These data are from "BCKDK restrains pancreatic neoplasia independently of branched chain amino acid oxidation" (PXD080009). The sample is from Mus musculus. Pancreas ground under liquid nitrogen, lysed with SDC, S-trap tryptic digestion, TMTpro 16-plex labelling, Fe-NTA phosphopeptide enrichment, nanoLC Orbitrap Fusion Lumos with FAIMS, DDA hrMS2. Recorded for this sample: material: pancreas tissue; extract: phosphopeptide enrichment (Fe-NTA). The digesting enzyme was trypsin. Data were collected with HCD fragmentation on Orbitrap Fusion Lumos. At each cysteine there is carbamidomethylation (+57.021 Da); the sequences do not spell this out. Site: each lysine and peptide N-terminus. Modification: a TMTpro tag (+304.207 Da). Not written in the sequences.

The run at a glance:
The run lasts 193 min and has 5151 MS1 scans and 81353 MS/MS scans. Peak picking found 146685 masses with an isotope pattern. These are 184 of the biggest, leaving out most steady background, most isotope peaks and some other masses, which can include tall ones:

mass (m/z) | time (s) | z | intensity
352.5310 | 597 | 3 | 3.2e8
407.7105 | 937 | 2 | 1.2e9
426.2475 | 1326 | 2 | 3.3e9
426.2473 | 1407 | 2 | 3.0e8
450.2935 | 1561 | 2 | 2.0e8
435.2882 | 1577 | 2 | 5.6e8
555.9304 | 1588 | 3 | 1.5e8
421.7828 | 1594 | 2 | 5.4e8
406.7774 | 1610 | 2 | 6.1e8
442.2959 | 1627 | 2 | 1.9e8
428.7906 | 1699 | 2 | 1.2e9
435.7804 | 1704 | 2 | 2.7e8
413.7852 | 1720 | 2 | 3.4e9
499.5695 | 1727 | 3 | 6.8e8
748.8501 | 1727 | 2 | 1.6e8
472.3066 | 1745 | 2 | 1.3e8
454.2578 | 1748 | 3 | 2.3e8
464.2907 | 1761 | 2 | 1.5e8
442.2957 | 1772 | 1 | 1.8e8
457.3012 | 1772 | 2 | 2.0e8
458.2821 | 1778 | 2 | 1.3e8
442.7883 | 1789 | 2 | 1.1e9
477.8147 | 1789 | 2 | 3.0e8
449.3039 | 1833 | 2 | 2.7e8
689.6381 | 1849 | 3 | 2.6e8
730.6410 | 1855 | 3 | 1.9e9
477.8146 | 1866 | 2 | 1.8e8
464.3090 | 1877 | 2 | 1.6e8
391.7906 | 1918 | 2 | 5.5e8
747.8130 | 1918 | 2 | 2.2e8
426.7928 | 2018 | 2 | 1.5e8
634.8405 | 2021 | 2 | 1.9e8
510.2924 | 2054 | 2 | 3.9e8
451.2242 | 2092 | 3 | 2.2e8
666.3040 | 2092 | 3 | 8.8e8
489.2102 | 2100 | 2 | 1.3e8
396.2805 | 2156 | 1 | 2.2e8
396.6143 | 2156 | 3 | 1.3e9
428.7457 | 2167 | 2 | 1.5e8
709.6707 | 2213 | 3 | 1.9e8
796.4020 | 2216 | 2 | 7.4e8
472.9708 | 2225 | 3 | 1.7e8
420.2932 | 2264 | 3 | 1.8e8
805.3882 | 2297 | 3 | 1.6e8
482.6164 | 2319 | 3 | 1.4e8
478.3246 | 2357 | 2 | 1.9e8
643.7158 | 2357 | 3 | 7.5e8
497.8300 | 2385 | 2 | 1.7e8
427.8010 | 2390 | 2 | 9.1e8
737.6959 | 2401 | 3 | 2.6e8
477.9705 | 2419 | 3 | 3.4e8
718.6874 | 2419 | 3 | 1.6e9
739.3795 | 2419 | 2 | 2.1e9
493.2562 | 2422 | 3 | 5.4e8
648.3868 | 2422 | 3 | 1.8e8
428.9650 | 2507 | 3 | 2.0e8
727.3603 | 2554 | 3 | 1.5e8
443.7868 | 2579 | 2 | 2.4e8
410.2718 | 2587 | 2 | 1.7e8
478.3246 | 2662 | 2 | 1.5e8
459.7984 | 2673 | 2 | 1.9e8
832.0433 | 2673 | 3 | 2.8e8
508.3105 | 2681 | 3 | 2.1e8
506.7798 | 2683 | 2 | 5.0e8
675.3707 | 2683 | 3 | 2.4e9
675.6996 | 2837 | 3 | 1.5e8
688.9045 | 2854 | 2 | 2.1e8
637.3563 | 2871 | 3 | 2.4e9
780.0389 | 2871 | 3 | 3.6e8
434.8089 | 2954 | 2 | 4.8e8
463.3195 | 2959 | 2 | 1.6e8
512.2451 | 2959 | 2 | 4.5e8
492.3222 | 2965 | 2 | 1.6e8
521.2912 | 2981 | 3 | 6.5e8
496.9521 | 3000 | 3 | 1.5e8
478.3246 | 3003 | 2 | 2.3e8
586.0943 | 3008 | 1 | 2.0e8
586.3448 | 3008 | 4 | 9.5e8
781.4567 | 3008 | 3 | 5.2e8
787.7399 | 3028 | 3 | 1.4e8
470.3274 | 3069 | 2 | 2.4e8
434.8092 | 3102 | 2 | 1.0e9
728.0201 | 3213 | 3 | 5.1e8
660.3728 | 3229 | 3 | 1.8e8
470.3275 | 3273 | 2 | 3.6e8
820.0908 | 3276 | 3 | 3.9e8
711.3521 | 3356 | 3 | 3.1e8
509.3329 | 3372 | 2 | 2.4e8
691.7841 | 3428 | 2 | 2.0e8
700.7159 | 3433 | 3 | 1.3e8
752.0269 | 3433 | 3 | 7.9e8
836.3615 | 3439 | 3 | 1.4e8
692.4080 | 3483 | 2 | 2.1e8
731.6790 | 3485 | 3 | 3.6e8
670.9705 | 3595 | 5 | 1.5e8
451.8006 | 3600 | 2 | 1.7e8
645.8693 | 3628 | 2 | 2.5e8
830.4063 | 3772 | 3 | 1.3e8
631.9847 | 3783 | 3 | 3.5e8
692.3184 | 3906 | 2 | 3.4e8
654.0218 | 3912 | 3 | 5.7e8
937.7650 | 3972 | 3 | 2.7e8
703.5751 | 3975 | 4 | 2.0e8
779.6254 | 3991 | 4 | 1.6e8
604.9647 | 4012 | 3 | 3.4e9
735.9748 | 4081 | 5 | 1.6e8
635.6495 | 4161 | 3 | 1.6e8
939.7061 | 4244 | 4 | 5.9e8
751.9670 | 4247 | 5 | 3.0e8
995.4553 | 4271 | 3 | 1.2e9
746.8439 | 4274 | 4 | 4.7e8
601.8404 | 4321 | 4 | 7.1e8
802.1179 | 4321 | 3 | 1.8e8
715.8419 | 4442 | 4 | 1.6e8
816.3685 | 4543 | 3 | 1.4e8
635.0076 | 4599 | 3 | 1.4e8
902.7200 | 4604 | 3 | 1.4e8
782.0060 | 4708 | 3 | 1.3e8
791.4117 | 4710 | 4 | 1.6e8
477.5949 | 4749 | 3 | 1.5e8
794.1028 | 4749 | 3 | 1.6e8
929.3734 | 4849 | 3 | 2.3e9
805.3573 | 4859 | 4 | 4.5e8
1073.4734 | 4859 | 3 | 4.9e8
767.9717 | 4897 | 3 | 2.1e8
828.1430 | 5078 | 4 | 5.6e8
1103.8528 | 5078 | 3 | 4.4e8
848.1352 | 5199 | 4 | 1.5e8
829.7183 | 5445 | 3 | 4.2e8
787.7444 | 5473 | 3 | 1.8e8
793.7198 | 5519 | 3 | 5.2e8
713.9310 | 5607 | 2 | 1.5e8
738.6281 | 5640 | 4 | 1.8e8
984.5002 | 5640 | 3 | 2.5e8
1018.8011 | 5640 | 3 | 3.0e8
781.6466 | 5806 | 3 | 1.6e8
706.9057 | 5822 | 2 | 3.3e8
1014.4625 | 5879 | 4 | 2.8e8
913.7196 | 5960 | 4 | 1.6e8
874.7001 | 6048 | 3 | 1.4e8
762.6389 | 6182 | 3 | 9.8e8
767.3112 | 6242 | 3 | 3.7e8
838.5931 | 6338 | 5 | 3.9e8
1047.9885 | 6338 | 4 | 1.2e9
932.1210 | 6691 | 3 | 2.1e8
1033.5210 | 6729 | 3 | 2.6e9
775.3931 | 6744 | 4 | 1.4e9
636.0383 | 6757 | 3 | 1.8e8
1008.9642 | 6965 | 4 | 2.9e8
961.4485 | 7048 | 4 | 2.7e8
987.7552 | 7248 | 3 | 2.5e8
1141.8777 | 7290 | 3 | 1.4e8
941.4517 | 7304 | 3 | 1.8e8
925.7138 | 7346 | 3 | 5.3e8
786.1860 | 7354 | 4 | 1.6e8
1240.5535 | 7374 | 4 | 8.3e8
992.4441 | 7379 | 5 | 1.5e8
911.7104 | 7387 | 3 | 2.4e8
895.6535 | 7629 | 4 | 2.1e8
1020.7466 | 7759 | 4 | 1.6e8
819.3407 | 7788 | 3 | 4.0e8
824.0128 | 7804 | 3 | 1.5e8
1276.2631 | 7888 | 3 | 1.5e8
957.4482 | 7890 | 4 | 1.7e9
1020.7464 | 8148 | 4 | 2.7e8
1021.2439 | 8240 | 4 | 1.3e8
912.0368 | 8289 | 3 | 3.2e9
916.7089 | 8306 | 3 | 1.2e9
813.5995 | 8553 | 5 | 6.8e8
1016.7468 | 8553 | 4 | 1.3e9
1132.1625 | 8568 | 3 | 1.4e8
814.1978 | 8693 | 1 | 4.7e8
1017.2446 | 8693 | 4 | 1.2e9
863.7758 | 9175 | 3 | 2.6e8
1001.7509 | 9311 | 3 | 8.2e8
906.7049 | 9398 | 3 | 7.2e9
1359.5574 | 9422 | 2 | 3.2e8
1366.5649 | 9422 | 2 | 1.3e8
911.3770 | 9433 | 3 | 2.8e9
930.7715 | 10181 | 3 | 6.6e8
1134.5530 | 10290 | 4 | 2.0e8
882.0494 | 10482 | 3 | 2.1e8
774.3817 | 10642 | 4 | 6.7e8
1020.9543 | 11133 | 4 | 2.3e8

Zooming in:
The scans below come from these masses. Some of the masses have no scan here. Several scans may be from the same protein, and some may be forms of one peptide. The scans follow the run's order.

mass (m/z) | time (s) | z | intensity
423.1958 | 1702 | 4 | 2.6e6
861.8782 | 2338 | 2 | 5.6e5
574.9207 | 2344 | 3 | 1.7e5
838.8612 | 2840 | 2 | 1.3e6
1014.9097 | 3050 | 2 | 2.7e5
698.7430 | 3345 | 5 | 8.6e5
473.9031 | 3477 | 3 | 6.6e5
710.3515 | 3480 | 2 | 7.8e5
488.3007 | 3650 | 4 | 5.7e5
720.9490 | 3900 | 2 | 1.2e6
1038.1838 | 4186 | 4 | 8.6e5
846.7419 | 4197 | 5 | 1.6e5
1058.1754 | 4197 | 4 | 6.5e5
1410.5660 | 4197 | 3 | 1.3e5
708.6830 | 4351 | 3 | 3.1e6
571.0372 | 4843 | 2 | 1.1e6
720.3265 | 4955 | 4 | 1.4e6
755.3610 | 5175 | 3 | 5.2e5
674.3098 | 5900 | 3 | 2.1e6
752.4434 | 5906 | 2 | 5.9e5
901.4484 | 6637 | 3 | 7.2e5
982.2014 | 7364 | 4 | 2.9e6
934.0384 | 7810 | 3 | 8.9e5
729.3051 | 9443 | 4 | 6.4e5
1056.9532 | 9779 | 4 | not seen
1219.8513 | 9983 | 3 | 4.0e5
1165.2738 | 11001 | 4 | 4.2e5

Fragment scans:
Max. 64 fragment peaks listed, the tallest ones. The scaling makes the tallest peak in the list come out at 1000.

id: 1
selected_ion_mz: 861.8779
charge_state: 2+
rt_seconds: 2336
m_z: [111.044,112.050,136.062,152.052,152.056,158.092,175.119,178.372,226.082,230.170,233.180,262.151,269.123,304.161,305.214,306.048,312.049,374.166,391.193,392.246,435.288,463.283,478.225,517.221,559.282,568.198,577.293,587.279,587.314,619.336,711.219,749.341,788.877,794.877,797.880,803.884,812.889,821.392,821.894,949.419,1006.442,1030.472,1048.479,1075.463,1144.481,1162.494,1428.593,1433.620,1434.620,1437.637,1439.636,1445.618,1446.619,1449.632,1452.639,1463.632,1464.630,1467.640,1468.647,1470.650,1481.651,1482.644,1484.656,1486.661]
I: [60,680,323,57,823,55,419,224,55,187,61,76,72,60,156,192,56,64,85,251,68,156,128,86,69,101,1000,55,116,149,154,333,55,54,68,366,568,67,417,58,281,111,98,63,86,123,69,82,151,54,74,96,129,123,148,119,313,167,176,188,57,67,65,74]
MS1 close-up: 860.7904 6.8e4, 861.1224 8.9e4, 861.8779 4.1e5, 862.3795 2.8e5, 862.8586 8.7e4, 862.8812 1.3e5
Assignment: SASS[+79.9663]GAEGDVSSER, 0.90 / SAS[+79.9663]SGAEGDVSSER, 0.10
Positional isomers that this scan does not fully resolve.
Protein: D-aminoacyl-tRNA deacylase 1 (Dtd1, Q9DD18)
Peaks accounted for (best match): y5 (577.293) | prec-98(2+) (812.889) | y1 (175.119) | y7 (749.341) | y10 (1006.442) | b1 (392.246) | b2 (463.283) | cleaved tag (305.214) | b4-98 (619.336) | y4 (478.225) | y12-98 (1162.494) | b9-98 (1048.479) | y3 (391.193) | y5-18 (559.282) | a2 (435.288) | y3-17 (374.166) | y11-98 (1075.463) | y2 (304.161) | y9 (949.419) | y1-17 (158.092)

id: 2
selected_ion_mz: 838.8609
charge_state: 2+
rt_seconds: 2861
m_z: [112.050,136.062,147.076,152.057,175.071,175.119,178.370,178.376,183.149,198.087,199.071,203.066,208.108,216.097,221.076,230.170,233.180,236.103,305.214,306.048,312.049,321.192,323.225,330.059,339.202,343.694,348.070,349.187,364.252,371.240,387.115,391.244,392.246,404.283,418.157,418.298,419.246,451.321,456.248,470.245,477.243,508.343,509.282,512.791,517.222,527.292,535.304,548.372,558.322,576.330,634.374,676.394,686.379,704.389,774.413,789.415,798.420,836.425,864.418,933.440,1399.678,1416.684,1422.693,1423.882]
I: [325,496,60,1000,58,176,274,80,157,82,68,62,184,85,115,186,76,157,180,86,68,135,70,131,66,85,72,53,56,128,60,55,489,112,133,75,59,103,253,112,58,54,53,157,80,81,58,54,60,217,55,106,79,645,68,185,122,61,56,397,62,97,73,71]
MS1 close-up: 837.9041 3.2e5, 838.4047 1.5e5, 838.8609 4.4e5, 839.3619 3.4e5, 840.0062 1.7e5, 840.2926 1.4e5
Assignment: SPSQCS[+79.9663]PIQSSD, 0.90 / SPSQCSPIQS[+79.9663]SD, 0.05
Positional isomers that this scan does not fully resolve.
Protein: Transforming growth factor beta regulator 1 (Tbrg1, Q3UB74)
Peaks accounted for (best match): b4 (704.389) | b1 (392.246) | b6-98 (933.440) | b3 (576.330) | cleaved tag (305.214) | y4-18 (418.157) | y2 (221.076) | a4 (676.394) | b4-18 (686.379) | PIQ internal (339.202) | y2-18 (203.066) | a5 (836.425) | b3-18 (558.322) | b5 (864.418) | a1 (364.252)

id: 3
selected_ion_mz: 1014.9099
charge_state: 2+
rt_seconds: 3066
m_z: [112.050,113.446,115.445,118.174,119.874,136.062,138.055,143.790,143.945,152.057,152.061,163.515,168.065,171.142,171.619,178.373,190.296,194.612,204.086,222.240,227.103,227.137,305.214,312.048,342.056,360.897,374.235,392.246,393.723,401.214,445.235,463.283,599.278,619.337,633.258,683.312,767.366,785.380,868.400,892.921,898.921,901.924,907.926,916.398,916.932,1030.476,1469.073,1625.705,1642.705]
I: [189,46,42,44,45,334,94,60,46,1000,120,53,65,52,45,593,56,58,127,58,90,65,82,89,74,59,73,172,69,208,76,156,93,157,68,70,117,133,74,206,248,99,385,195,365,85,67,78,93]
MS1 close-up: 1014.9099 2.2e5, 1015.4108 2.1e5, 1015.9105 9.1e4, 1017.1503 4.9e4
Assignment: SASS[+79.9663]GAEGDVSS[+79.9663]EREP, 0.40 / SAS[+79.9663]SGAEGDVSS[+79.9663]EREP, 0.30 / SASS[+79.9663]GAEGDVS[+79.9663]SEREP, 0.10 / SAS[+79.9663]SGAEGDVS[+79.9663]SEREP, 0.10
Positional isomers that this scan does not fully resolve.
Protein: D-aminoacyl-tRNA deacylase 1 (Dtd1, Q9DD18)
Peaks accounted for (best match): y3 (401.214) | b1 (392.246) | b4-98 (619.337) | b2 (463.283) | y7-98 (785.380) | y5-98 (599.278) | y2-18 (227.103) | cleaved tag (305.214)

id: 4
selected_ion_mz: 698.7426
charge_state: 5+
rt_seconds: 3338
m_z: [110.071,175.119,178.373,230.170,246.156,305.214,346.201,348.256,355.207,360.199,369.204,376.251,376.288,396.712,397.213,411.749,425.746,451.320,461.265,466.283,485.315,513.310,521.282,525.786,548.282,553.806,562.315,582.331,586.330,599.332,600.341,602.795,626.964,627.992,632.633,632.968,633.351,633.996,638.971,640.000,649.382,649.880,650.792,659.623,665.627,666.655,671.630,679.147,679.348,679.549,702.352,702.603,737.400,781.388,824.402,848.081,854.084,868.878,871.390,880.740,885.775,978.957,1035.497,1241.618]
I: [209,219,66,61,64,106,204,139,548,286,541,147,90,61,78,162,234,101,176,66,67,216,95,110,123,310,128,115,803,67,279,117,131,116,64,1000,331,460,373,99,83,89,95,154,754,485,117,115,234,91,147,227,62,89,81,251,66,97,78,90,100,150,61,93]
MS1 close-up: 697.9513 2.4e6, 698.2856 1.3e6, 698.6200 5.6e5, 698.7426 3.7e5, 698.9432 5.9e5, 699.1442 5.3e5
Assignment: AHSHLAEEEGEDKEDSRPPT[+79.9663]PVSQR, 0.55 / AHSHLAEEEGEDKEDS[+79.9663]RPPTPVSQR, 0.35
Positional isomers that this scan does not fully resolve.
Protein: Zinc finger protein ubi-d4 (Dpf2, Q61103)
Peaks accounted for (best match): y5 (586.330) | b4(2+) (369.204) | y10-98(2+) (553.806) | b4-18(2+) (360.199) | b3 (600.341) | b5(2+) (425.746) | prec-98(5+) isotope (679.348) | y1 (175.119) | b2 (513.310) | H immonium (110.071) | b6(2+) (461.265) | b1 (376.251) | a1 (348.256) | y10(2+) (602.795) | b3-18 (582.331) | prec-98(5+) (679.147) | b7(2+) (525.786) | cleaved tag (305.214) | prec-98(5+) 2nd isotope (679.549) | y20(3+) (880.740) | a2 (485.315) | b4 (737.400)

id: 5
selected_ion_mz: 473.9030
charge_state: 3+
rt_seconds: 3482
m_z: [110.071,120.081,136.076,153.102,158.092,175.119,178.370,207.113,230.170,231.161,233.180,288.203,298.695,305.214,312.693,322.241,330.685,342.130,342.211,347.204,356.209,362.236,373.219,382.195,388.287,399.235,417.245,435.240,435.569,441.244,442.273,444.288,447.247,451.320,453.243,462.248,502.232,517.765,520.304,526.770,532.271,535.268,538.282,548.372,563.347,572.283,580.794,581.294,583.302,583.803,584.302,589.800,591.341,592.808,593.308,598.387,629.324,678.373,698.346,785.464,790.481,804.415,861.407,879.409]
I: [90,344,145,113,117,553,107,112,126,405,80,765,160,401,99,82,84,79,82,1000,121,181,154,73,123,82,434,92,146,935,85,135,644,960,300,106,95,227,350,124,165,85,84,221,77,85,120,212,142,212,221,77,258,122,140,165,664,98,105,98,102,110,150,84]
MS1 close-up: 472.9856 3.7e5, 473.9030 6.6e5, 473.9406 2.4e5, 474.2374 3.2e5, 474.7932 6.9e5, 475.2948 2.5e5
Assignment: RYS[+79.9663]PDELR, 0.99
Protein: PHD finger protein 10 (Phf10, Q9D8M7)
Peaks accounted for: b3-98(2+) (347.204) | prec-98(3+) (441.244) | y2 (288.203) | y5 (629.324) | y1 (175.119) | y3 (417.245) | b1(2+) (231.161) | cleaved tag (305.214) | b5-98(2+) (453.243) | b6-98(2+) (517.765) | y4 (532.271) | y7-98 (861.407) | Y immonium (136.076) | y1-17 (158.092) | y6-98 (698.346) | b2(2+) (312.693) | b5(2+) (502.232) | y3-18 (399.235) | PDE internal (342.130)

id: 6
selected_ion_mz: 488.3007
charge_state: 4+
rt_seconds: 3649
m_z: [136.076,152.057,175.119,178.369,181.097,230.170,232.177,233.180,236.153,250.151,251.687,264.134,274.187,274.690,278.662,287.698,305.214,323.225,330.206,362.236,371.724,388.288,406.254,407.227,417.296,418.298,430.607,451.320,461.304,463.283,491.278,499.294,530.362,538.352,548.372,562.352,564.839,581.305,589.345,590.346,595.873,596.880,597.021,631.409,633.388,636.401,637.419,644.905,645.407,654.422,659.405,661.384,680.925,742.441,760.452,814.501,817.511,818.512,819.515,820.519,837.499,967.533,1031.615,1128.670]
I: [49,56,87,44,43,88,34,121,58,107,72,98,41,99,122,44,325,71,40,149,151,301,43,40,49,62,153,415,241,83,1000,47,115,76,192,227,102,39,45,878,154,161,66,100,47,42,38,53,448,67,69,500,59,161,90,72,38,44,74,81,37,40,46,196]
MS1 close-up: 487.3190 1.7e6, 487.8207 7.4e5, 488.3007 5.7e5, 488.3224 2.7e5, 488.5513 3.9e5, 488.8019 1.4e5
Assignment: GEVAPKET[-18.0106]PK, 0.85 / GEVAPKE[-18.0106]TPK, 0.05
Positional isomers that this scan does not fully resolve.
Protein: MARCKS-related protein (Marcksl1, P28667)
Peaks accounted for (best match): b2 (491.278) | b3 (590.346) | b4 (661.384) | y6(2+) (645.407) | y1 (451.320) | cleaved tag (305.214) | a3 (562.352) | y2 (548.372) | y4-18 (742.441) | y5(2+) (596.880) | b6(2+) (595.873) | y6(3+) (430.607) | y4-18(2+) (371.724) | b1 (362.236) | y2-18 (530.362) | y3 (631.409) | y2(2+) (274.690) | y4 (760.452) | a2 (463.283) | PKE internal (659.405) | y7(2+) (680.925) | a4 (633.388) | T[-18.0106]P internal (181.097) | y6-18(2+) (636.401)

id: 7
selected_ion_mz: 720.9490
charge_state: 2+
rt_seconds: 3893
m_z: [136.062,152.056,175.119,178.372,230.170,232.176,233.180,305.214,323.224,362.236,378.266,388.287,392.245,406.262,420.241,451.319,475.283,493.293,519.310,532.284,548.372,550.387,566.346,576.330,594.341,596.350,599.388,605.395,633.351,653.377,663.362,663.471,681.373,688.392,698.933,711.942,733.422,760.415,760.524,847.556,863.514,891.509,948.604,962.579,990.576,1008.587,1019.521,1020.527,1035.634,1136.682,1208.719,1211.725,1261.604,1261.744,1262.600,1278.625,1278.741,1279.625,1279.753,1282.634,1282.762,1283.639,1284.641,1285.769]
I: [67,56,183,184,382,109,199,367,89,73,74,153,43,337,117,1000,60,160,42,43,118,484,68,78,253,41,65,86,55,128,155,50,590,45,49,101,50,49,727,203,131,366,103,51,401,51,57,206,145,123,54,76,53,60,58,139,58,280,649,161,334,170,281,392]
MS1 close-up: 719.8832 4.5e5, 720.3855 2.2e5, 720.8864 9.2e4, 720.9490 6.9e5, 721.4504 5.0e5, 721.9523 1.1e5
Assignment: TSTSPIVK, 0.99
Protein: Immunoglobulin kappa constant (Igkc, P01837)
Peaks accounted for: y1 (451.319) | y4 (760.524) | b4 (681.373) | y2 (550.387) | b7 (990.576) | cleaved tag (305.214) | b6 (891.509) | b1 (406.262) | b3 (594.341) | y5 (847.556) | b2 (493.293) | b4-18 (663.362) | y7 (1035.634) | a6 (863.514) | a4 (653.377) | y6 (948.604) | prec-18(2+) (711.942) | b3-18 (576.330) | a1 (378.266) | a3 (566.346) | b2-18 (475.283) | a7 (962.579) | y3 (663.471) | b5-18 (760.415)

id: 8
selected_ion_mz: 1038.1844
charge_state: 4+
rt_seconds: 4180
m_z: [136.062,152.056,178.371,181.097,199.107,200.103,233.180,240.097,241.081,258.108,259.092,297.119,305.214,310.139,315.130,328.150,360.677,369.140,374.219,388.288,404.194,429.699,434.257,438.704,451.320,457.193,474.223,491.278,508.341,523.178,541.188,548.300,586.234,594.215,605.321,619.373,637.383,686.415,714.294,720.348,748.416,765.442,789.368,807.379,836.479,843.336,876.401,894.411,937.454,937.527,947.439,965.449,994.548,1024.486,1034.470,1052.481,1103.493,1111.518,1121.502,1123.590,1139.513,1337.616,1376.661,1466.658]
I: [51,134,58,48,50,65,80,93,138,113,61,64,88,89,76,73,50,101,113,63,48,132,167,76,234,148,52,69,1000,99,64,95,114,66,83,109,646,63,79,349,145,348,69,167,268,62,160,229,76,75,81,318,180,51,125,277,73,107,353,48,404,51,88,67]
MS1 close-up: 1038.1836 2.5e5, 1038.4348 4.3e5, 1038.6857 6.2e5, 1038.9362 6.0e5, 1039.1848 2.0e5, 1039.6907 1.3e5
Assignment: EGGGDSSASSPTEEEQEQGEMS[+79.9663]ACSDEGTAQEGK, 0.50 / EGGGDSSASSPTEEEQEQGEMSACS[+79.9663]DEGTAQEGK, 0.45
Positional isomers that this scan does not fully resolve.
Protein: MARCKS-related protein (Marcksl1, P28667)
Peaks accounted for (best match): y2 (508.341) | y3 (637.383) | b10 (1139.513) | b10-18 (1121.502) | b5 (720.348) | y4 (765.442) | b8 (965.449) | b9 (1052.481) | y5 (836.479) | y1 (451.320) | b7 (894.411) | y7 (994.548) | b6 (807.379) | b1 (434.257) | b7-18 (876.401) | PTEE internal (457.193) | y4-17 (748.416) | EE-18 internal (241.081) | b9-18 (1034.470) | PTEEE internal (586.234) | y4-18(2+) (374.219) | EQ internal (258.108) | y3-18 (619.373) | a10 (1111.518) | b3 (548.300) | EQ-18 internal (240.097) | PTE-18 internal (310.139) | cleaved tag (305.214) | b4 (605.321) | b8-18 (947.439) | PTEEEQ internal (714.294) | EQG internal (315.130) | a8 (937.454) | y6 (937.527) | PTE internal (328.150) | b6-18 (789.368) | b2 (491.278) | b13 (1466.658) | AQ internal (200.103) | EQG-18 internal (297.119) | EE internal (259.092) | a9 (1024.486) | b12 (1337.616) | PT internal (199.107) | PT-18 internal (181.097) | y8 (1123.590)

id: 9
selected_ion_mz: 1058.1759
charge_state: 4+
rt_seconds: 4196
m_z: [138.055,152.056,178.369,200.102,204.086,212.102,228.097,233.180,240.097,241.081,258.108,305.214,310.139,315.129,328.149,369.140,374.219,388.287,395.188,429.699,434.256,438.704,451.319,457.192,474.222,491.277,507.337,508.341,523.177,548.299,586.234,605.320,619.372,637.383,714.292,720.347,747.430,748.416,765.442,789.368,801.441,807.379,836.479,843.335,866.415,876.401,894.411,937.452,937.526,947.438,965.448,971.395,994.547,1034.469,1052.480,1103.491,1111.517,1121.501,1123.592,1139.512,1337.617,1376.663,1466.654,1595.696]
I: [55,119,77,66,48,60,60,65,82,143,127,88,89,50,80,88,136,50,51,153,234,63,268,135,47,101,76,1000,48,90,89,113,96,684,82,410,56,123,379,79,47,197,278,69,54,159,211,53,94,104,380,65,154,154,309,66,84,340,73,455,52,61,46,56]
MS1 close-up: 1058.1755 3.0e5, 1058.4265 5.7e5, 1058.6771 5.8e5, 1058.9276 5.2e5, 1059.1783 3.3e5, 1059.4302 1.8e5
Assignment: EGGGDSSASSPTEEEQEQGEMS[+79.9663]ACS[+79.9663]DEGTAQEGK, 0.99
Protein: MARCKS-related protein (Marcksl1, P28667)
Peaks accounted for: y2 (508.341) | y3 (637.383) | b10 (1139.512) | b5 (720.347) | b8 (965.448) | y4 (765.442) | b10-18 (1121.501) | b9 (1052.480) | y5 (836.479) | y1 (451.319) | b1 (434.256) | b7 (894.411) | b6 (807.379) | b7-18 (876.401) | y7 (994.547) | b9-18 (1034.469) | y4-18(2+) (374.219) | PTEE internal (457.192) | EQ internal (258.108) | y4-17 (748.416) | b4 (605.320) | b8-18 (947.438) | b2 (491.277) | y3-18 (619.372) | y6 (937.526) | b3 (548.299) | PTEEE internal (586.234) | PTE-18 internal (310.139) | cleaved tag (305.214) | a10 (1111.517) | PTEEEQ internal (714.292) | EQ-18 internal (240.097) | PTE internal (328.149) | b6-18 (789.368) | y8 (1123.592) | AQ internal (200.102) | b14 (1595.696) | y4-18 (747.430) | a7 (866.415) | a8 (937.452) | b12 (1337.617) | EQG internal (315.129) | b13 (1466.654)

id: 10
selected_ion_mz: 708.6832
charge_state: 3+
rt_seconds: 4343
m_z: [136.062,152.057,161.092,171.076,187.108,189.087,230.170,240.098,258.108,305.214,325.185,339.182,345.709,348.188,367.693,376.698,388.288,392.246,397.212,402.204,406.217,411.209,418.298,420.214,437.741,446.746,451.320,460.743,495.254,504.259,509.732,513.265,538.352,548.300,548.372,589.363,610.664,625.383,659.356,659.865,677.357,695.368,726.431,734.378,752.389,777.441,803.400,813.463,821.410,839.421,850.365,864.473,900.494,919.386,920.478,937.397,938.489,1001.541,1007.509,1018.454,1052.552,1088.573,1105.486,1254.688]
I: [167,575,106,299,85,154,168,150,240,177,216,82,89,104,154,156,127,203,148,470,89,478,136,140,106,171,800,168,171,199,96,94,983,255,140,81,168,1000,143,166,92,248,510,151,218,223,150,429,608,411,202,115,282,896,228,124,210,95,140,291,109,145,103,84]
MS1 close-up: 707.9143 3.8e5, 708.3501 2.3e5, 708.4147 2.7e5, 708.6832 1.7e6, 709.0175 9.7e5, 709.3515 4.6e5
Assignment: SSS[+79.9663]FGSVSTSSTSSK, 0.50 / SS[+79.9663]SFGSVSTSSTSSK, 0.45
Positional isomers that this scan does not fully resolve.
Protein: Sorting nexin-16 (Snx16, Q8C080)
Peaks accounted for (best match): y3 (625.383) | y2 (538.352) | b6-18 (919.386) | y1 (451.320) | y4 (726.431) | y5 (813.463) | b6-98 (839.421) | ST-18 internal (171.076) | b7-18 (1018.454) | y6 (900.494) | b3-98 (548.300) | b4-98 (695.368) | b5-98 (752.389) | b7-98 (938.489) | b1 (392.246) | b5 (850.365) | cleaved tag (305.214) | ST internal (189.087) | y8 (1088.573) | b6 (937.397) | ST-28 internal (161.092) | b8-18 (1105.486) | y7 (1001.541) | SV internal (187.108)

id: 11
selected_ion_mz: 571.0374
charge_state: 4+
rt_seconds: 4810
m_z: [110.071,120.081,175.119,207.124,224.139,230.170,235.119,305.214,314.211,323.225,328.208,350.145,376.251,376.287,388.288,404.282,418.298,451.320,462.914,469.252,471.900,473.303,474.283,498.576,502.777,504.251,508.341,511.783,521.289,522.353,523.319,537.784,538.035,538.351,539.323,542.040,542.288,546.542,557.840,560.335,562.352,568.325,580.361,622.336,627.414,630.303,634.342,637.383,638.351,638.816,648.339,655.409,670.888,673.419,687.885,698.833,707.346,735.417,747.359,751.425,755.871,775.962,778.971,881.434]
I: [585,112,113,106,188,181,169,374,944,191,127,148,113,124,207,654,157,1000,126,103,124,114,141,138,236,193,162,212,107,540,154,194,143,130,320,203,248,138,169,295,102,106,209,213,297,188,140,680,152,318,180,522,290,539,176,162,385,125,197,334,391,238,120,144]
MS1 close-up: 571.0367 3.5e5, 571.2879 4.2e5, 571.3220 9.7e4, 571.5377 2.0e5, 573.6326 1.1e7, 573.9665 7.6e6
Assignment: VS[+79.9663]SIPHDLCHNGEK, 0.55 / VSS[+79.9663]IPHDLCHNGEK, 0.40
Positional isomers that this scan does not fully resolve.
Protein: Stromal interaction molecule 2 (Stim2, P83093)
Peaks accounted for (best match): y1 (451.320) | y3 (637.383) | b1 (404.282) | H immonium (110.071) | b4-98 (673.419) | y10(2+) (755.871) | y9(2+) (707.346) | cleaved tag (305.214) | y4 (751.425) | y8(2+) (638.816) | b3-98 (560.335) | b7-98(2+) (511.783) | y2 (580.361) | y10-17(2+) (747.359) | y10(3+) (504.251) | y8-17(2+) (630.303) | b9-98(2+) (648.339) | PH internal (235.119) | y9-17(2+) (698.833) | PHD internal (350.145) | prec-98(4+) (546.542) | a1 (376.287) | y9(3+) (471.900) | b2-98 (473.303) | PH-28 internal (207.124) | b8-98(2+) (568.325) | y2-18 (562.352)

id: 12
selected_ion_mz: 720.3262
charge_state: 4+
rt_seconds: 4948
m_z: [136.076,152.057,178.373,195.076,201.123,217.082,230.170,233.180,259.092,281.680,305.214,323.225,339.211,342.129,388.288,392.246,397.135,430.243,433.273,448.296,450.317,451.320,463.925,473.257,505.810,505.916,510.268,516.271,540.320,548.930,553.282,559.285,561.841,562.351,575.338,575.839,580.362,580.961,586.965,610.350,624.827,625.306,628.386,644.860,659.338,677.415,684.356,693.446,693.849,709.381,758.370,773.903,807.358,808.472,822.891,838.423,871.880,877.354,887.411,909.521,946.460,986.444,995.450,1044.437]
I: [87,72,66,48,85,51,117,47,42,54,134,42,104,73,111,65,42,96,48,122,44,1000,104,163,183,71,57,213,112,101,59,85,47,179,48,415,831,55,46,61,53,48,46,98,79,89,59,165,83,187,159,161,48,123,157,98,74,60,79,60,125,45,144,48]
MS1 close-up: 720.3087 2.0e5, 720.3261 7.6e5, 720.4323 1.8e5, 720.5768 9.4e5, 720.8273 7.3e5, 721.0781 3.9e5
Assignment: SAKDS[+79.9663]AS[+79.9663]S[+79.9663]EEETDLEK, 0.99
Protein: ESF1 homolog (Esf1, Q3V1V3)
Peaks accounted for: y1 (451.320) | y2 (580.362) | b6-98(2+) (575.839) | b4(2+) (505.810) | y2-18 (562.351) | y3 (693.446) | cleaved tag (305.214) | y4 (808.472) | b3(2+) (448.296) | b5-98(2+) (540.320) | b7-98(2+) (659.338) | b10-98(2+) (871.880) | b1 (392.246) | y5 (909.521) | y2-18(2+) (281.680) | b6(2+) (624.827) | TD internal (217.082) | b13-98(2+) (1044.437) | b9-98(2+) (807.358) | EE internal (259.092)

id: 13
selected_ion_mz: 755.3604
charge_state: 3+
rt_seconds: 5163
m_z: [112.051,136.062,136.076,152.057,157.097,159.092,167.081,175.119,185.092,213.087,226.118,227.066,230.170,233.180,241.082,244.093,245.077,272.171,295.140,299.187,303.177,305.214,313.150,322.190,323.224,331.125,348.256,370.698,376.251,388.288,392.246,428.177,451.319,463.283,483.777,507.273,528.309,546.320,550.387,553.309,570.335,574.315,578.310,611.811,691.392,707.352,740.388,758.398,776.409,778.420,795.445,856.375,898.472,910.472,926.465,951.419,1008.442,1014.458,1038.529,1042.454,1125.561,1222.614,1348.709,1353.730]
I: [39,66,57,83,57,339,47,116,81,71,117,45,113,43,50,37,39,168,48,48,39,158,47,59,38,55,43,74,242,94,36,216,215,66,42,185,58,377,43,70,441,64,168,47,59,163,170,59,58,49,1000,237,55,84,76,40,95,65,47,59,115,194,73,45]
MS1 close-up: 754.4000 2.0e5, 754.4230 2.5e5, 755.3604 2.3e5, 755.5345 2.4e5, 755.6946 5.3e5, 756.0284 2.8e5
Assignment: AST[+79.9663]PDWPSQDPQPGLQR, 0.98
Protein: Mitotic interactor and substrate of PLK1 (Misp, Q9D279)
Peaks accounted for: y7 (795.445) | y5 (570.335) | b3-98 (546.320) | W immonium (159.092) | b1 (376.251) | b5 (856.375) | PSQD internal (428.177) | y11 (1222.614) | cleaved tag (305.214) | PQ internal (226.118) | y1 (175.119) | y10 (1125.561) | y8 (910.472) | PS internal (185.092) | PD internal (213.087) | y5-17 (553.309) | b2 (463.283) | a6 (1014.458) | b5-98 (758.398) | b6 (1042.454) | PS-28 internal (157.097) | SQD internal (331.125) | y7-17 (778.420) | PSQ-18 internal (295.140) | y11(2+) (611.811) | PSQ internal (313.150) | y9 (1038.529) | PS-18 internal (167.081) | a1 (348.256) | y2 (303.177) | QD internal (244.093)

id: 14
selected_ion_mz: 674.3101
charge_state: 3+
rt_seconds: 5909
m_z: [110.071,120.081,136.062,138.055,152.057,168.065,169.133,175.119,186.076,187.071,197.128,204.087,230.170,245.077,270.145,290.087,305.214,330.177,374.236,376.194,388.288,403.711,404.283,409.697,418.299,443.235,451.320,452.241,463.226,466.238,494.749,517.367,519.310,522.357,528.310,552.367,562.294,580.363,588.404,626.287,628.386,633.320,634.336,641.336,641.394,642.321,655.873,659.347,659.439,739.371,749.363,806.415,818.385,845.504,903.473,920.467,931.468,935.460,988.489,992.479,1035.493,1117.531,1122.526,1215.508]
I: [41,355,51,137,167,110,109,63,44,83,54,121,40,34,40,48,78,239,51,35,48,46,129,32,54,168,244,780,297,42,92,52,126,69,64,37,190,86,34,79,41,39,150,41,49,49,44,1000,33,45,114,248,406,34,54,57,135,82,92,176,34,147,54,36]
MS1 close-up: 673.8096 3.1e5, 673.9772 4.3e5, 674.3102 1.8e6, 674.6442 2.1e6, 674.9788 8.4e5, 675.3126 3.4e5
Assignment: VDDDS[+79.9663]LGEFPVSNSR, 0.99
Protein: Zinc finger protein ubi-d4 (Dpf2, Q61103)
Peaks accounted for: y6 (659.347) | b5-98 (818.385) | F immonium (120.081) | y4 (463.226) | y7 (806.415) | y6(2+) (330.177) | y5 (562.294) | y9 (992.479) | b3 (634.336) | b8-98 (1117.531) | b6-98 (931.468) | b1 (404.283) | b2 (519.310) | b4 (749.363) | PV-28 internal (169.133) | b7-98 (988.489) | GE internal (187.071) | y8 (935.460) | cleaved tag (305.214) | y1 (175.119) | PV internal (197.128) | y6-17 (642.321) | y7(2+) (403.711) | y6-18 (641.336) | b8 (1215.508) | y3 (376.194)

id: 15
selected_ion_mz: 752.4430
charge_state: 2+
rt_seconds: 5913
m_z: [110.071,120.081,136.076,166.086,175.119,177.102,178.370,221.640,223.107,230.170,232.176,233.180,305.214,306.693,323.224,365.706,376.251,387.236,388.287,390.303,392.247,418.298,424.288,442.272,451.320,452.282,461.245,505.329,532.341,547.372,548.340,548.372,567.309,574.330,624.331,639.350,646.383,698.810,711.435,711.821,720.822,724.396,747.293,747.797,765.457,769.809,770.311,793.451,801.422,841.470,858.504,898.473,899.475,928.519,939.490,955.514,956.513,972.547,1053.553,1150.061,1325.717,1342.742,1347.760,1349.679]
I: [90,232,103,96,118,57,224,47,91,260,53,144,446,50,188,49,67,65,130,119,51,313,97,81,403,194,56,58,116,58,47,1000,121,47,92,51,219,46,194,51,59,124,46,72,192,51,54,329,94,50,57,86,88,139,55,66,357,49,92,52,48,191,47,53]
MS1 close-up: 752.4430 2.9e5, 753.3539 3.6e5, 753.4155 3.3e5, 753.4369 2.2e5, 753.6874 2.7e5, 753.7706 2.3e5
Assignment: LNNFYPK, 0.99
Protein: Immunoglobulin kappa constant (Igkc, P01837)
Peaks accounted for: y2 (548.372) | cleaved tag (305.214) | y1 (451.320) | b5 (956.513) | b4 (793.451) | b1 (418.298) | F immonium (120.081) | b3 (646.383) | y3 (711.435) | a4 (765.457) | a5 (928.519) | a1 (390.303) | b2 (532.341) | Y immonium (136.076) | y5-17 (955.514) | y4 (858.504) | b5-17 (939.490) | y4-17 (841.470) | y5 (972.547)

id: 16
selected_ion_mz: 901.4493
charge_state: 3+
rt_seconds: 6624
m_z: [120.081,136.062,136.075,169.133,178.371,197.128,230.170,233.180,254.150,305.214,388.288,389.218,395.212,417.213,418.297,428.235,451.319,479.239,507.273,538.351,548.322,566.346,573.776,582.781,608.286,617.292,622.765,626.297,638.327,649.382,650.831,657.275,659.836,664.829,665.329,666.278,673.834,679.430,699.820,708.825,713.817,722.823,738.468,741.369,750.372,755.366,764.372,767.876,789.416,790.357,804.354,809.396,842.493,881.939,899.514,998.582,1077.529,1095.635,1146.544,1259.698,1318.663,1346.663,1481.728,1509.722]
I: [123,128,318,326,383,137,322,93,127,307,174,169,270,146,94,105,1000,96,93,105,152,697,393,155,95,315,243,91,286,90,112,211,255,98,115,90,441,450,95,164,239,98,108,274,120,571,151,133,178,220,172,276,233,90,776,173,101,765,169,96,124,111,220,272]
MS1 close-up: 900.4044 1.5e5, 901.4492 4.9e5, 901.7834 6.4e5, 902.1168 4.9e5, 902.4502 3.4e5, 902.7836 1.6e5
Assignment: SDRGS[+79.9663]GQGDSLYPVGYLDK, 0.95
Protein: ER membrane protein complex subunit 4 (Emc4, Q9CZX9)
Peaks accounted for: y1 (451.319) | y5 (899.514) | y7 (1095.635) | y2 (566.346) | b12-98(2+) (755.366) | y3 (679.430) | b11-98(2+) (673.834) | b9-98(2+) (573.776) | PV-28 internal (169.133) | Y immonium (136.075) | b10-98(2+) (617.292) | cleaved tag (305.214) | b12-98 (1509.722) | b5-98(2+) (395.212) | b9(2+) (622.765) | b11-18(2+) (713.817) | y4 (842.493) | b10-18(2+) (657.275) | b5-98 (789.416) | y6 (998.582) | b12(2+) (804.354) | b9-98 (1146.544) | y7(2+) (548.322) | YPVG internal (417.213) | PV internal (197.128) | PVG internal (254.150) | b11-98 (1346.663) | b18-98(2+) (1077.529) | b11(2+) (722.823) | b2 (507.273) | b15-98(2+) (881.939) | b10(2+) (666.278)

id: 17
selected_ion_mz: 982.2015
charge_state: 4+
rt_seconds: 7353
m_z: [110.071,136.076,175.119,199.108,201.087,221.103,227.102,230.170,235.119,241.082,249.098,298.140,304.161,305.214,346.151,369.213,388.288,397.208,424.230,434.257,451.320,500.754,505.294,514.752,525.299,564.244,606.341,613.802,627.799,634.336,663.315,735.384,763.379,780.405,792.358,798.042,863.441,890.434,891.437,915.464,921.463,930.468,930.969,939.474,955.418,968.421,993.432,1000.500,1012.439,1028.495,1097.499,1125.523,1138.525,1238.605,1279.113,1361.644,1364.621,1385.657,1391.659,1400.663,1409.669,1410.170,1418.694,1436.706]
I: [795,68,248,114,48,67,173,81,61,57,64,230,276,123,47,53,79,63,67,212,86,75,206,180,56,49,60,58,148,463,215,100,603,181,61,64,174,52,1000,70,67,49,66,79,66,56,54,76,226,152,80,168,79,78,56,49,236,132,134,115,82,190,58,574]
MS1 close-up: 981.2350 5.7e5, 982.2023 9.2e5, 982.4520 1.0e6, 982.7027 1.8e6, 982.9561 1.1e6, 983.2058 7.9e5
Assignment: EAEEQHPEAVNWEDRPST[+79.9663]PTILGYEVMEER, 0.65 / EAEEQHPEAVNWEDRPS[+79.9663]TPTILGYEVMEER, 0.30
Positional isomers that this scan does not fully resolve.
Protein: Sorting nexin-16 (Snx16, Q8C080)
Peaks accounted for (best match): b5 (891.437) | H immonium (110.071) | b4 (763.379) | y12 (1436.706) | b3 (634.336) | y2 (304.161) | y1 (175.119) | PEA internal (298.140) | y8 (1012.439) | y5 (663.315) | b1 (434.257) | b2 (505.294) | b6(2+) (514.752) | a5 (863.441) | PE internal (227.102) | y9 (1125.523) | b6 (1028.495) | b8(2+) (627.799) | cleaved tag (305.214) | y24-98(2+) (1400.663) | PT internal (199.108) | a4 (735.384) | y10 (1238.605) | a6 (1000.500) | Y immonium (136.076) | y16-98(2+) isotope (930.969) | y7 (955.418) | PEAV internal (397.208) | HP internal (235.119) | y6 (792.358) | a3 (606.341) | y12-18 (1418.694) | y16-98(2+) (930.468) | y4 (564.244) | AE internal (201.087)

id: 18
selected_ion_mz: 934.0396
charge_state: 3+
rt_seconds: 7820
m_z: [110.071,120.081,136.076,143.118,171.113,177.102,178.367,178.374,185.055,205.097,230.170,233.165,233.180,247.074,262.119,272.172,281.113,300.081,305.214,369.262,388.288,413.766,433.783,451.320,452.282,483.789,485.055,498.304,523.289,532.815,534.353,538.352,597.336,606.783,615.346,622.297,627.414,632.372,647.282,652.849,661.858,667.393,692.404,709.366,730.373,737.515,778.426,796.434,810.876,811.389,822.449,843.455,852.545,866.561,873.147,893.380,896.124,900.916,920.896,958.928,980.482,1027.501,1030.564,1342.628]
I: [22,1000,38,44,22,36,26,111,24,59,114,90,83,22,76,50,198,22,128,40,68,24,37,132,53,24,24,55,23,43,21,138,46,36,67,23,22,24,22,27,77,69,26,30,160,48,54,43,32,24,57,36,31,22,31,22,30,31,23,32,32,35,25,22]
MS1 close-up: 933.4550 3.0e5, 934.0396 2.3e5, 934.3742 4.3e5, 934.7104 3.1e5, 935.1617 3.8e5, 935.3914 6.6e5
Assignment: FYDLS[+79.9663]DSDS[+79.9663]DLS[+79.9663]DEESK, 0.35 / FYDLS[+79.9663]DS[+79.9663]DSDLS[+79.9663]DEESK, 0.35 / FYDLS[+79.9663]DS[+79.9663]DS[+79.9663]DLSDEESK, 0.15 / FYDLSDS[+79.9663]DS[+79.9663]DLS[+79.9663]DEESK, 0.10
Positional isomers that this scan does not fully resolve.
Protein: ESF1 homolog (Esf1, Q3V1V3)
Peaks accounted for (best match): F immonium (120.081) | b3 (730.373) | y2 (538.352) | y1 (451.320) | cleaved tag (305.214) | y3 (667.393) | b2 (615.346) | y4-18 (778.426) | b1 (452.282) | b2-18 (597.336) | y4 (796.434) | Y immonium (136.076) | b4 (843.455) | b6-98 (1027.501) | y6-98 (980.482)

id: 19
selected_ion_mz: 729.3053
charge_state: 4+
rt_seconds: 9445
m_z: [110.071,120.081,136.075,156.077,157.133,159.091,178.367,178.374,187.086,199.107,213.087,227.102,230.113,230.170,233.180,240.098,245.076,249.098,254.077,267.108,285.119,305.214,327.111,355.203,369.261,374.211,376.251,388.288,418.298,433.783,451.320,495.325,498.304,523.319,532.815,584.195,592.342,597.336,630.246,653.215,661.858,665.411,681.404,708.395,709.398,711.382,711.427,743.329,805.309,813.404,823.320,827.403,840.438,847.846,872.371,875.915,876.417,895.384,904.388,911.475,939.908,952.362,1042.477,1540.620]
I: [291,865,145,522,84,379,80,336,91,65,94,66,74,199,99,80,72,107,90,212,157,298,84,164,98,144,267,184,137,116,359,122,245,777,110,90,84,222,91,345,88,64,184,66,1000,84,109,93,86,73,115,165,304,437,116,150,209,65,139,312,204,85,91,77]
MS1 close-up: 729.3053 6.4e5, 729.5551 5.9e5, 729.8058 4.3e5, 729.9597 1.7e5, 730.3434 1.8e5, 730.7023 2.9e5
Assignment: AFWMAIGGDRDEIEGLS[+79.9663]S[+79.9663]DDEH, 0.90
Protein: Alpha- and gamma-adaptin-binding protein p34 (Aagab, Q8R2R3)
Peaks accounted for: b3 (709.398) | F immonium (120.081) | b2 (523.319) | y1 (156.077) | W immonium (159.091) | b5 (911.475) | b4 (840.438) | cleaved tag (305.214) | H immonium (110.071) | b1 (376.251) | y2-18 (267.108) | a3 (681.404) | b12(2+) (827.403) | y2 (285.119) | a2 (495.325) | y5-98 (584.195) | DE internal (245.076)

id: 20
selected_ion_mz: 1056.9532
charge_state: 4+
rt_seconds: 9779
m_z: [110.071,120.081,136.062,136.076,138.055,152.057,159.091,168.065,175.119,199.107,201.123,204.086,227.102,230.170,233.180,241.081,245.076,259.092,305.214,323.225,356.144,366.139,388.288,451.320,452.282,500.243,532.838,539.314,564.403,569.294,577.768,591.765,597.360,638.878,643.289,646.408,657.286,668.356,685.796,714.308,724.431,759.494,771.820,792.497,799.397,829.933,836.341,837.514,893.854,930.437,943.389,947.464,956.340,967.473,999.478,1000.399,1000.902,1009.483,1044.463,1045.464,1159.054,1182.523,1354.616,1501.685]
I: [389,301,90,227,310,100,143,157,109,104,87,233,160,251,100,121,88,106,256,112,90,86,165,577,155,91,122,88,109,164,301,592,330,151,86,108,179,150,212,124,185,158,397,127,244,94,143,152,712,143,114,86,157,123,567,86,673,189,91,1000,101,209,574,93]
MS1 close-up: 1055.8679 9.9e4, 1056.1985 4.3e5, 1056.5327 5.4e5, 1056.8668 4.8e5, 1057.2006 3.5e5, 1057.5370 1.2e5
Assignment: GKGNVET[+79.9663]S[+79.9663]S[+79.9663]EDEDDLADLFPEEPGFEHAWR, 0.85
Protein: ESF1 homolog (Esf1, Q3V1V3)
Peaks accounted for: y11 (1354.616) | y8 (999.478) | H immonium (110.071) | b6(2+) (597.360) | F immonium (120.081) | cleaved tag (305.214) | PEEPGF internal (657.286) | y4 (569.294) | b7-98(2+) (638.878) | W immonium (159.091) | b5(2+) (532.838) | y1 (175.119) | y12 (1501.685) | y8(2+) (500.243) | PEE internal (356.144)

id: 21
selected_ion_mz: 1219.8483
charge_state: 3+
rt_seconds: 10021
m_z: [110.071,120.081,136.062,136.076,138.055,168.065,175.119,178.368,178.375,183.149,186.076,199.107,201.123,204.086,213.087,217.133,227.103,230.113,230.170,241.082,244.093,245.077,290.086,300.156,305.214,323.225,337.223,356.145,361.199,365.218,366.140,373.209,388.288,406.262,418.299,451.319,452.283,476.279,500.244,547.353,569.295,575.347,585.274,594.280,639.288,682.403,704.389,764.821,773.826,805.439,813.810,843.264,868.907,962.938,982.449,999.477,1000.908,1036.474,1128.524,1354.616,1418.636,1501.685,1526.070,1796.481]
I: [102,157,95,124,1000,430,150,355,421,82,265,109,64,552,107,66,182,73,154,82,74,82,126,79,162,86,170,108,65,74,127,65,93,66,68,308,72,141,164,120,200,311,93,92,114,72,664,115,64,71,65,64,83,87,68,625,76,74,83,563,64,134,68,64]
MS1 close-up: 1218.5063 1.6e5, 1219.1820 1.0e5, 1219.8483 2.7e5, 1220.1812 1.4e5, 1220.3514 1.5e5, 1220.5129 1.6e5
Assignment: GNVETS[+79.9663]S[+79.9663]EDEDDLADLFPEEPGFEHAWR at M+2, 0.85
Protein: ESF1 homolog (Esf1, Q3V1V3)
Peaks accounted for: b4 (704.389) | y8 (999.477) | y11 (1354.616) | b3 (575.347) | y4 (569.295) | y8(2+) (500.244) | cleaved tag (305.214) | F immonium (120.081) | y1 (175.119) | b2 (476.279) | y12 (1501.685) | a3 (547.353) | PGFEHA internal (639.288) | PEE internal (356.145) | H immonium (110.071) | y9 (1128.524) | DLA internal (300.156) | b5 (805.439) | y8-17 (982.449) | y2 (361.199)

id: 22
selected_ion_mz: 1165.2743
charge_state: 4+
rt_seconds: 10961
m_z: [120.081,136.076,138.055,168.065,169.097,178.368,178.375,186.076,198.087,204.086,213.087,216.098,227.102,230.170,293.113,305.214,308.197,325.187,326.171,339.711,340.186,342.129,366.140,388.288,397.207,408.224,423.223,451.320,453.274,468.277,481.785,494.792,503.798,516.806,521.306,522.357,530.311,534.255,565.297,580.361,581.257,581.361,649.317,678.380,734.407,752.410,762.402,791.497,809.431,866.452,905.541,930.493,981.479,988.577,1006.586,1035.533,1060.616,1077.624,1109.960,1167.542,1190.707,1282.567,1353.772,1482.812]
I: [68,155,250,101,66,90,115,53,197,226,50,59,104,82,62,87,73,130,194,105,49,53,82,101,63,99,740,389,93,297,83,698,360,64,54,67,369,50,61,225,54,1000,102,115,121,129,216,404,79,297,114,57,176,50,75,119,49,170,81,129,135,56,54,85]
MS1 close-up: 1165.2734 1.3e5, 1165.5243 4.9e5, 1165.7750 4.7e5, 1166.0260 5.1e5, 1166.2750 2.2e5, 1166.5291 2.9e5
Assignment: YLPLNTALYEPPLDPELPALDS[+79.9663]DGDS[+79.9663]DDGEDGGGDEK, 0.90
Protein: PHD finger protein 10 (Phf10, Q9D8M7)
Peaks accounted for: b2 (581.361) | PPLD internal (423.223) | b4 (791.497) | y1 (451.320) | y6 (866.452) | b1 (468.277) | y2 (580.361) | NT-18 internal (198.087) | PLD internal (326.171) | y7 (981.479) | b7 (1077.624) | Y immonium (136.076) | b8 (1190.707) | PLN internal (325.187) | y4 (752.410) | y9 (1167.542) | b5 (905.541) | EP internal (227.102) | PPLDPE internal (649.317) | cleaved tag (305.214) | b10 (1482.812) | y5 (809.431) | b6 (1006.586) | PPL internal (308.197) | PA internal (169.097) | PALD internal (397.207) | YE internal (293.113) | NT internal (216.098) | y10 (1282.567) | b9 (1353.772) | DPE internal (342.129) | b6-18 (988.577) | DP internal (213.087) | PEL internal (340.186)

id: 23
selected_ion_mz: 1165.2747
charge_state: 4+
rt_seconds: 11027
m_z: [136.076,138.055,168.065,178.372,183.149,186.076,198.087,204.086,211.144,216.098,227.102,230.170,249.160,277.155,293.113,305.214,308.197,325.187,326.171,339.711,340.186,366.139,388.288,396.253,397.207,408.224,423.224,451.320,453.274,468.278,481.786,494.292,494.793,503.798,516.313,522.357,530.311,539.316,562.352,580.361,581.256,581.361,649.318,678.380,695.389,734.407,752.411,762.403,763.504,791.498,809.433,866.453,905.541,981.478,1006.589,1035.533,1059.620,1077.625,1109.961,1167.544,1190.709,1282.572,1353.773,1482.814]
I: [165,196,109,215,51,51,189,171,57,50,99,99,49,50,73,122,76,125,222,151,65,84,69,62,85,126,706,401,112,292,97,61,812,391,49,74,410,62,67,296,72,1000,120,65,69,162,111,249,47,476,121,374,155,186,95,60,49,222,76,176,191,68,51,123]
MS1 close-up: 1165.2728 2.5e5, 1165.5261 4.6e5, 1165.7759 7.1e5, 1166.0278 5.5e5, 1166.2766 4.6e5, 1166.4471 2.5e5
The same precursor as scan 22. Recurring here: scan 22's y1, y2, y4, y5, y6, y7, y9 and y10.
Assignment: YLPLNTALYEPPLDPELPALDS[+79.9663]DGDS[+79.9663]DDGEDGGGDEK, 0.98
Protein: PHD finger protein 10 (Phf10, Q9D8M7)
Peaks accounted for: b2 (581.361) | PPLD internal (423.224) | b4 (791.498) | y1 (451.320) | y6 (866.453) | y2 (580.361) | b1 (468.278) | PLD internal (326.171) | b7 (1077.625) | b8 (1190.709) | NT-18 internal (198.087) | y7 (981.478) | y9 (1167.544) | Y immonium (136.076) | b5 (905.541) | PLN internal (325.187) | b10 (1482.814) | cleaved tag (305.214) | y5 (809.433) | PPLDPE internal (649.318) | y4 (752.411) | EP internal (227.102) | b6 (1006.589) | PALD internal (397.207) | PPL internal (308.197) | YE internal (293.113) | y3 (695.389) | y10 (1282.572) | y2-18 (562.352) | PEL internal (340.186) | LP internal (211.144) | b9 (1353.773) | LP-28 internal (183.149) | LY internal (277.155) | NT internal (216.098) | LY-28 internal (249.160) | b7-18 (1059.620) | a4 (763.504)

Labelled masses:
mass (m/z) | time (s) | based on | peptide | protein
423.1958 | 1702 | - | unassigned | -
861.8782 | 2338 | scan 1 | SASS[+79.9663]GAEGDVSSER (site uncertain) | Dtd1
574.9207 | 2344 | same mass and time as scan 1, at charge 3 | SASS[+79.9663]GAEGDVSSER (site uncertain) | Dtd1
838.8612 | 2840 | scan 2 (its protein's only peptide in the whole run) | SPSQCS[+79.9663]PIQSSD (site uncertain) | Tbrg1 (rests on one peptide)
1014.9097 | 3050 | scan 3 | SASS[+79.9663]GAEGDVSS[+79.9663]EREP (site uncertain) | Dtd1
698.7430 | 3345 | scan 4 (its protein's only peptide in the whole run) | AHSHLAEEEGEDKEDSRPPT[+79.9663]PVSQR (site uncertain) | Dpf2 (rests on one peptide)
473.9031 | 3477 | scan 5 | RYS[+79.9663]PDELR | Phf10
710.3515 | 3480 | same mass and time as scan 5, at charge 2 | RYS[+79.9663]PDELR | Phf10
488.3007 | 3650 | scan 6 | GEVAPKET[-18.0106]PK (site uncertain) | Marcksl1
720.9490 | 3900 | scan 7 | TSTSPIVK | Igkc
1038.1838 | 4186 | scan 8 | EGGGDSSASSPTEEEQEQGEMS[+79.9663]ACSDEGTAQEGK (site uncertain) | Marcksl1
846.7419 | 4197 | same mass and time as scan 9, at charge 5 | EGGGDSSASSPTEEEQEQGEMS[+79.9663]ACS[+79.9663]DEGTAQEGK | Marcksl1
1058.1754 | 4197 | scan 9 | EGGGDSSASSPTEEEQEQGEMS[+79.9663]ACS[+79.9663]DEGTAQEGK | Marcksl1
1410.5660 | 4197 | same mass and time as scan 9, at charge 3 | EGGGDSSASSPTEEEQEQGEMS[+79.9663]ACS[+79.9663]DEGTAQEGK | Marcksl1
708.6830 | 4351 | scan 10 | SSS[+79.9663]FGSVSTSSTSSK (site uncertain) | Snx16
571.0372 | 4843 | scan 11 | VS[+79.9663]SIPHDLCHNGEK (site uncertain) | Stim2
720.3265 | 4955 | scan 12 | SAKDS[+79.9663]AS[+79.9663]S[+79.9663]EEETDLEK | Esf1
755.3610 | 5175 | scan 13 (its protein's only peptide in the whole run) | AST[+79.9663]PDWPSQDPQPGLQR | Misp (rests on one peptide)
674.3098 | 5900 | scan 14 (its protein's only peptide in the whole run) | VDDDS[+79.9663]LGEFPVSNSR | Dpf2 (rests on one peptide)
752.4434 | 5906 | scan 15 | LNNFYPK | Igkc
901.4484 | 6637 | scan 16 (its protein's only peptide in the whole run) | SDRGS[+79.9663]GQGDSLYPVGYLDK | Emc4 (rests on one peptide)
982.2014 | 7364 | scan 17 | EAEEQHPEAVNWEDRPST[+79.9663]PTILGYEVMEER (site uncertain) | Snx16
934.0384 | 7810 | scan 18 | FYDLS[+79.9663]DSDS[+79.9663]DLS[+79.9663]DEESK (site uncertain) | Esf1
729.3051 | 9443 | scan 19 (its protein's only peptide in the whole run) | AFWMAIGGDRDEIEGLS[+79.9663]S[+79.9663]DDEH | Aagab (rests on one peptide)
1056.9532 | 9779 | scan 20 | GKGNVET[+79.9663]S[+79.9663]S[+79.9663]EDEDDLADLFPEEPGFEHAWR | Esf1
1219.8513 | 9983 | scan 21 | GNVETS[+79.9663]S[+79.9663]EDEDDLADLFPEEPGFEHAWR at M+2 | Esf1
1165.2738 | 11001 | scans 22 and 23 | YLPLNTALYEPPLDPELPALDS[+79.9663]DGDS[+79.9663]DDGEDGGGDEK | Phf10

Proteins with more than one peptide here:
- Scans 1 and 3: 2 peptides of D-aminoacyl-tRNA deacylase 1 (Dtd1, Q9DD18). These scans cover residues 194-209 of its 209 residues.
- Scans 4 and 14: 2 peptides of Zinc finger protein ubi-d4 (Dpf2, Q61103). These scans cover residues 138-152 and 229-253 of its 391 residues.
- Scans 5, 22 and 23: 2 peptides of PHD finger protein 10 (Phf10, Q9D8M7). These scans cover residues 267-311 of its 497 residues.
- Scans 6, 8 and 9: 2 peptides of MARCKS-related protein (Marcksl1, P28667). These scans cover residues 78-87 and 111-144 of its 200 residues.
- Scans 7 and 15: 2 peptides of Immunoglobulin kappa constant (Igkc, P01837). These scans cover residues 29-35 and 93-100 of its 107 residues.
- Scans 10 and 17: 2 peptides of Sorting nexin-16 (Snx16, Q8C080). These scans cover residues 27-41 and 92-121 of its 344 residues.
- Scans 12, 18, 20 and 21: 4 peptides of ESF1 homolog (Esf1, Q3V1V3). These scans cover residues 71-87, 299-328 and 682-697 of its 845 residues.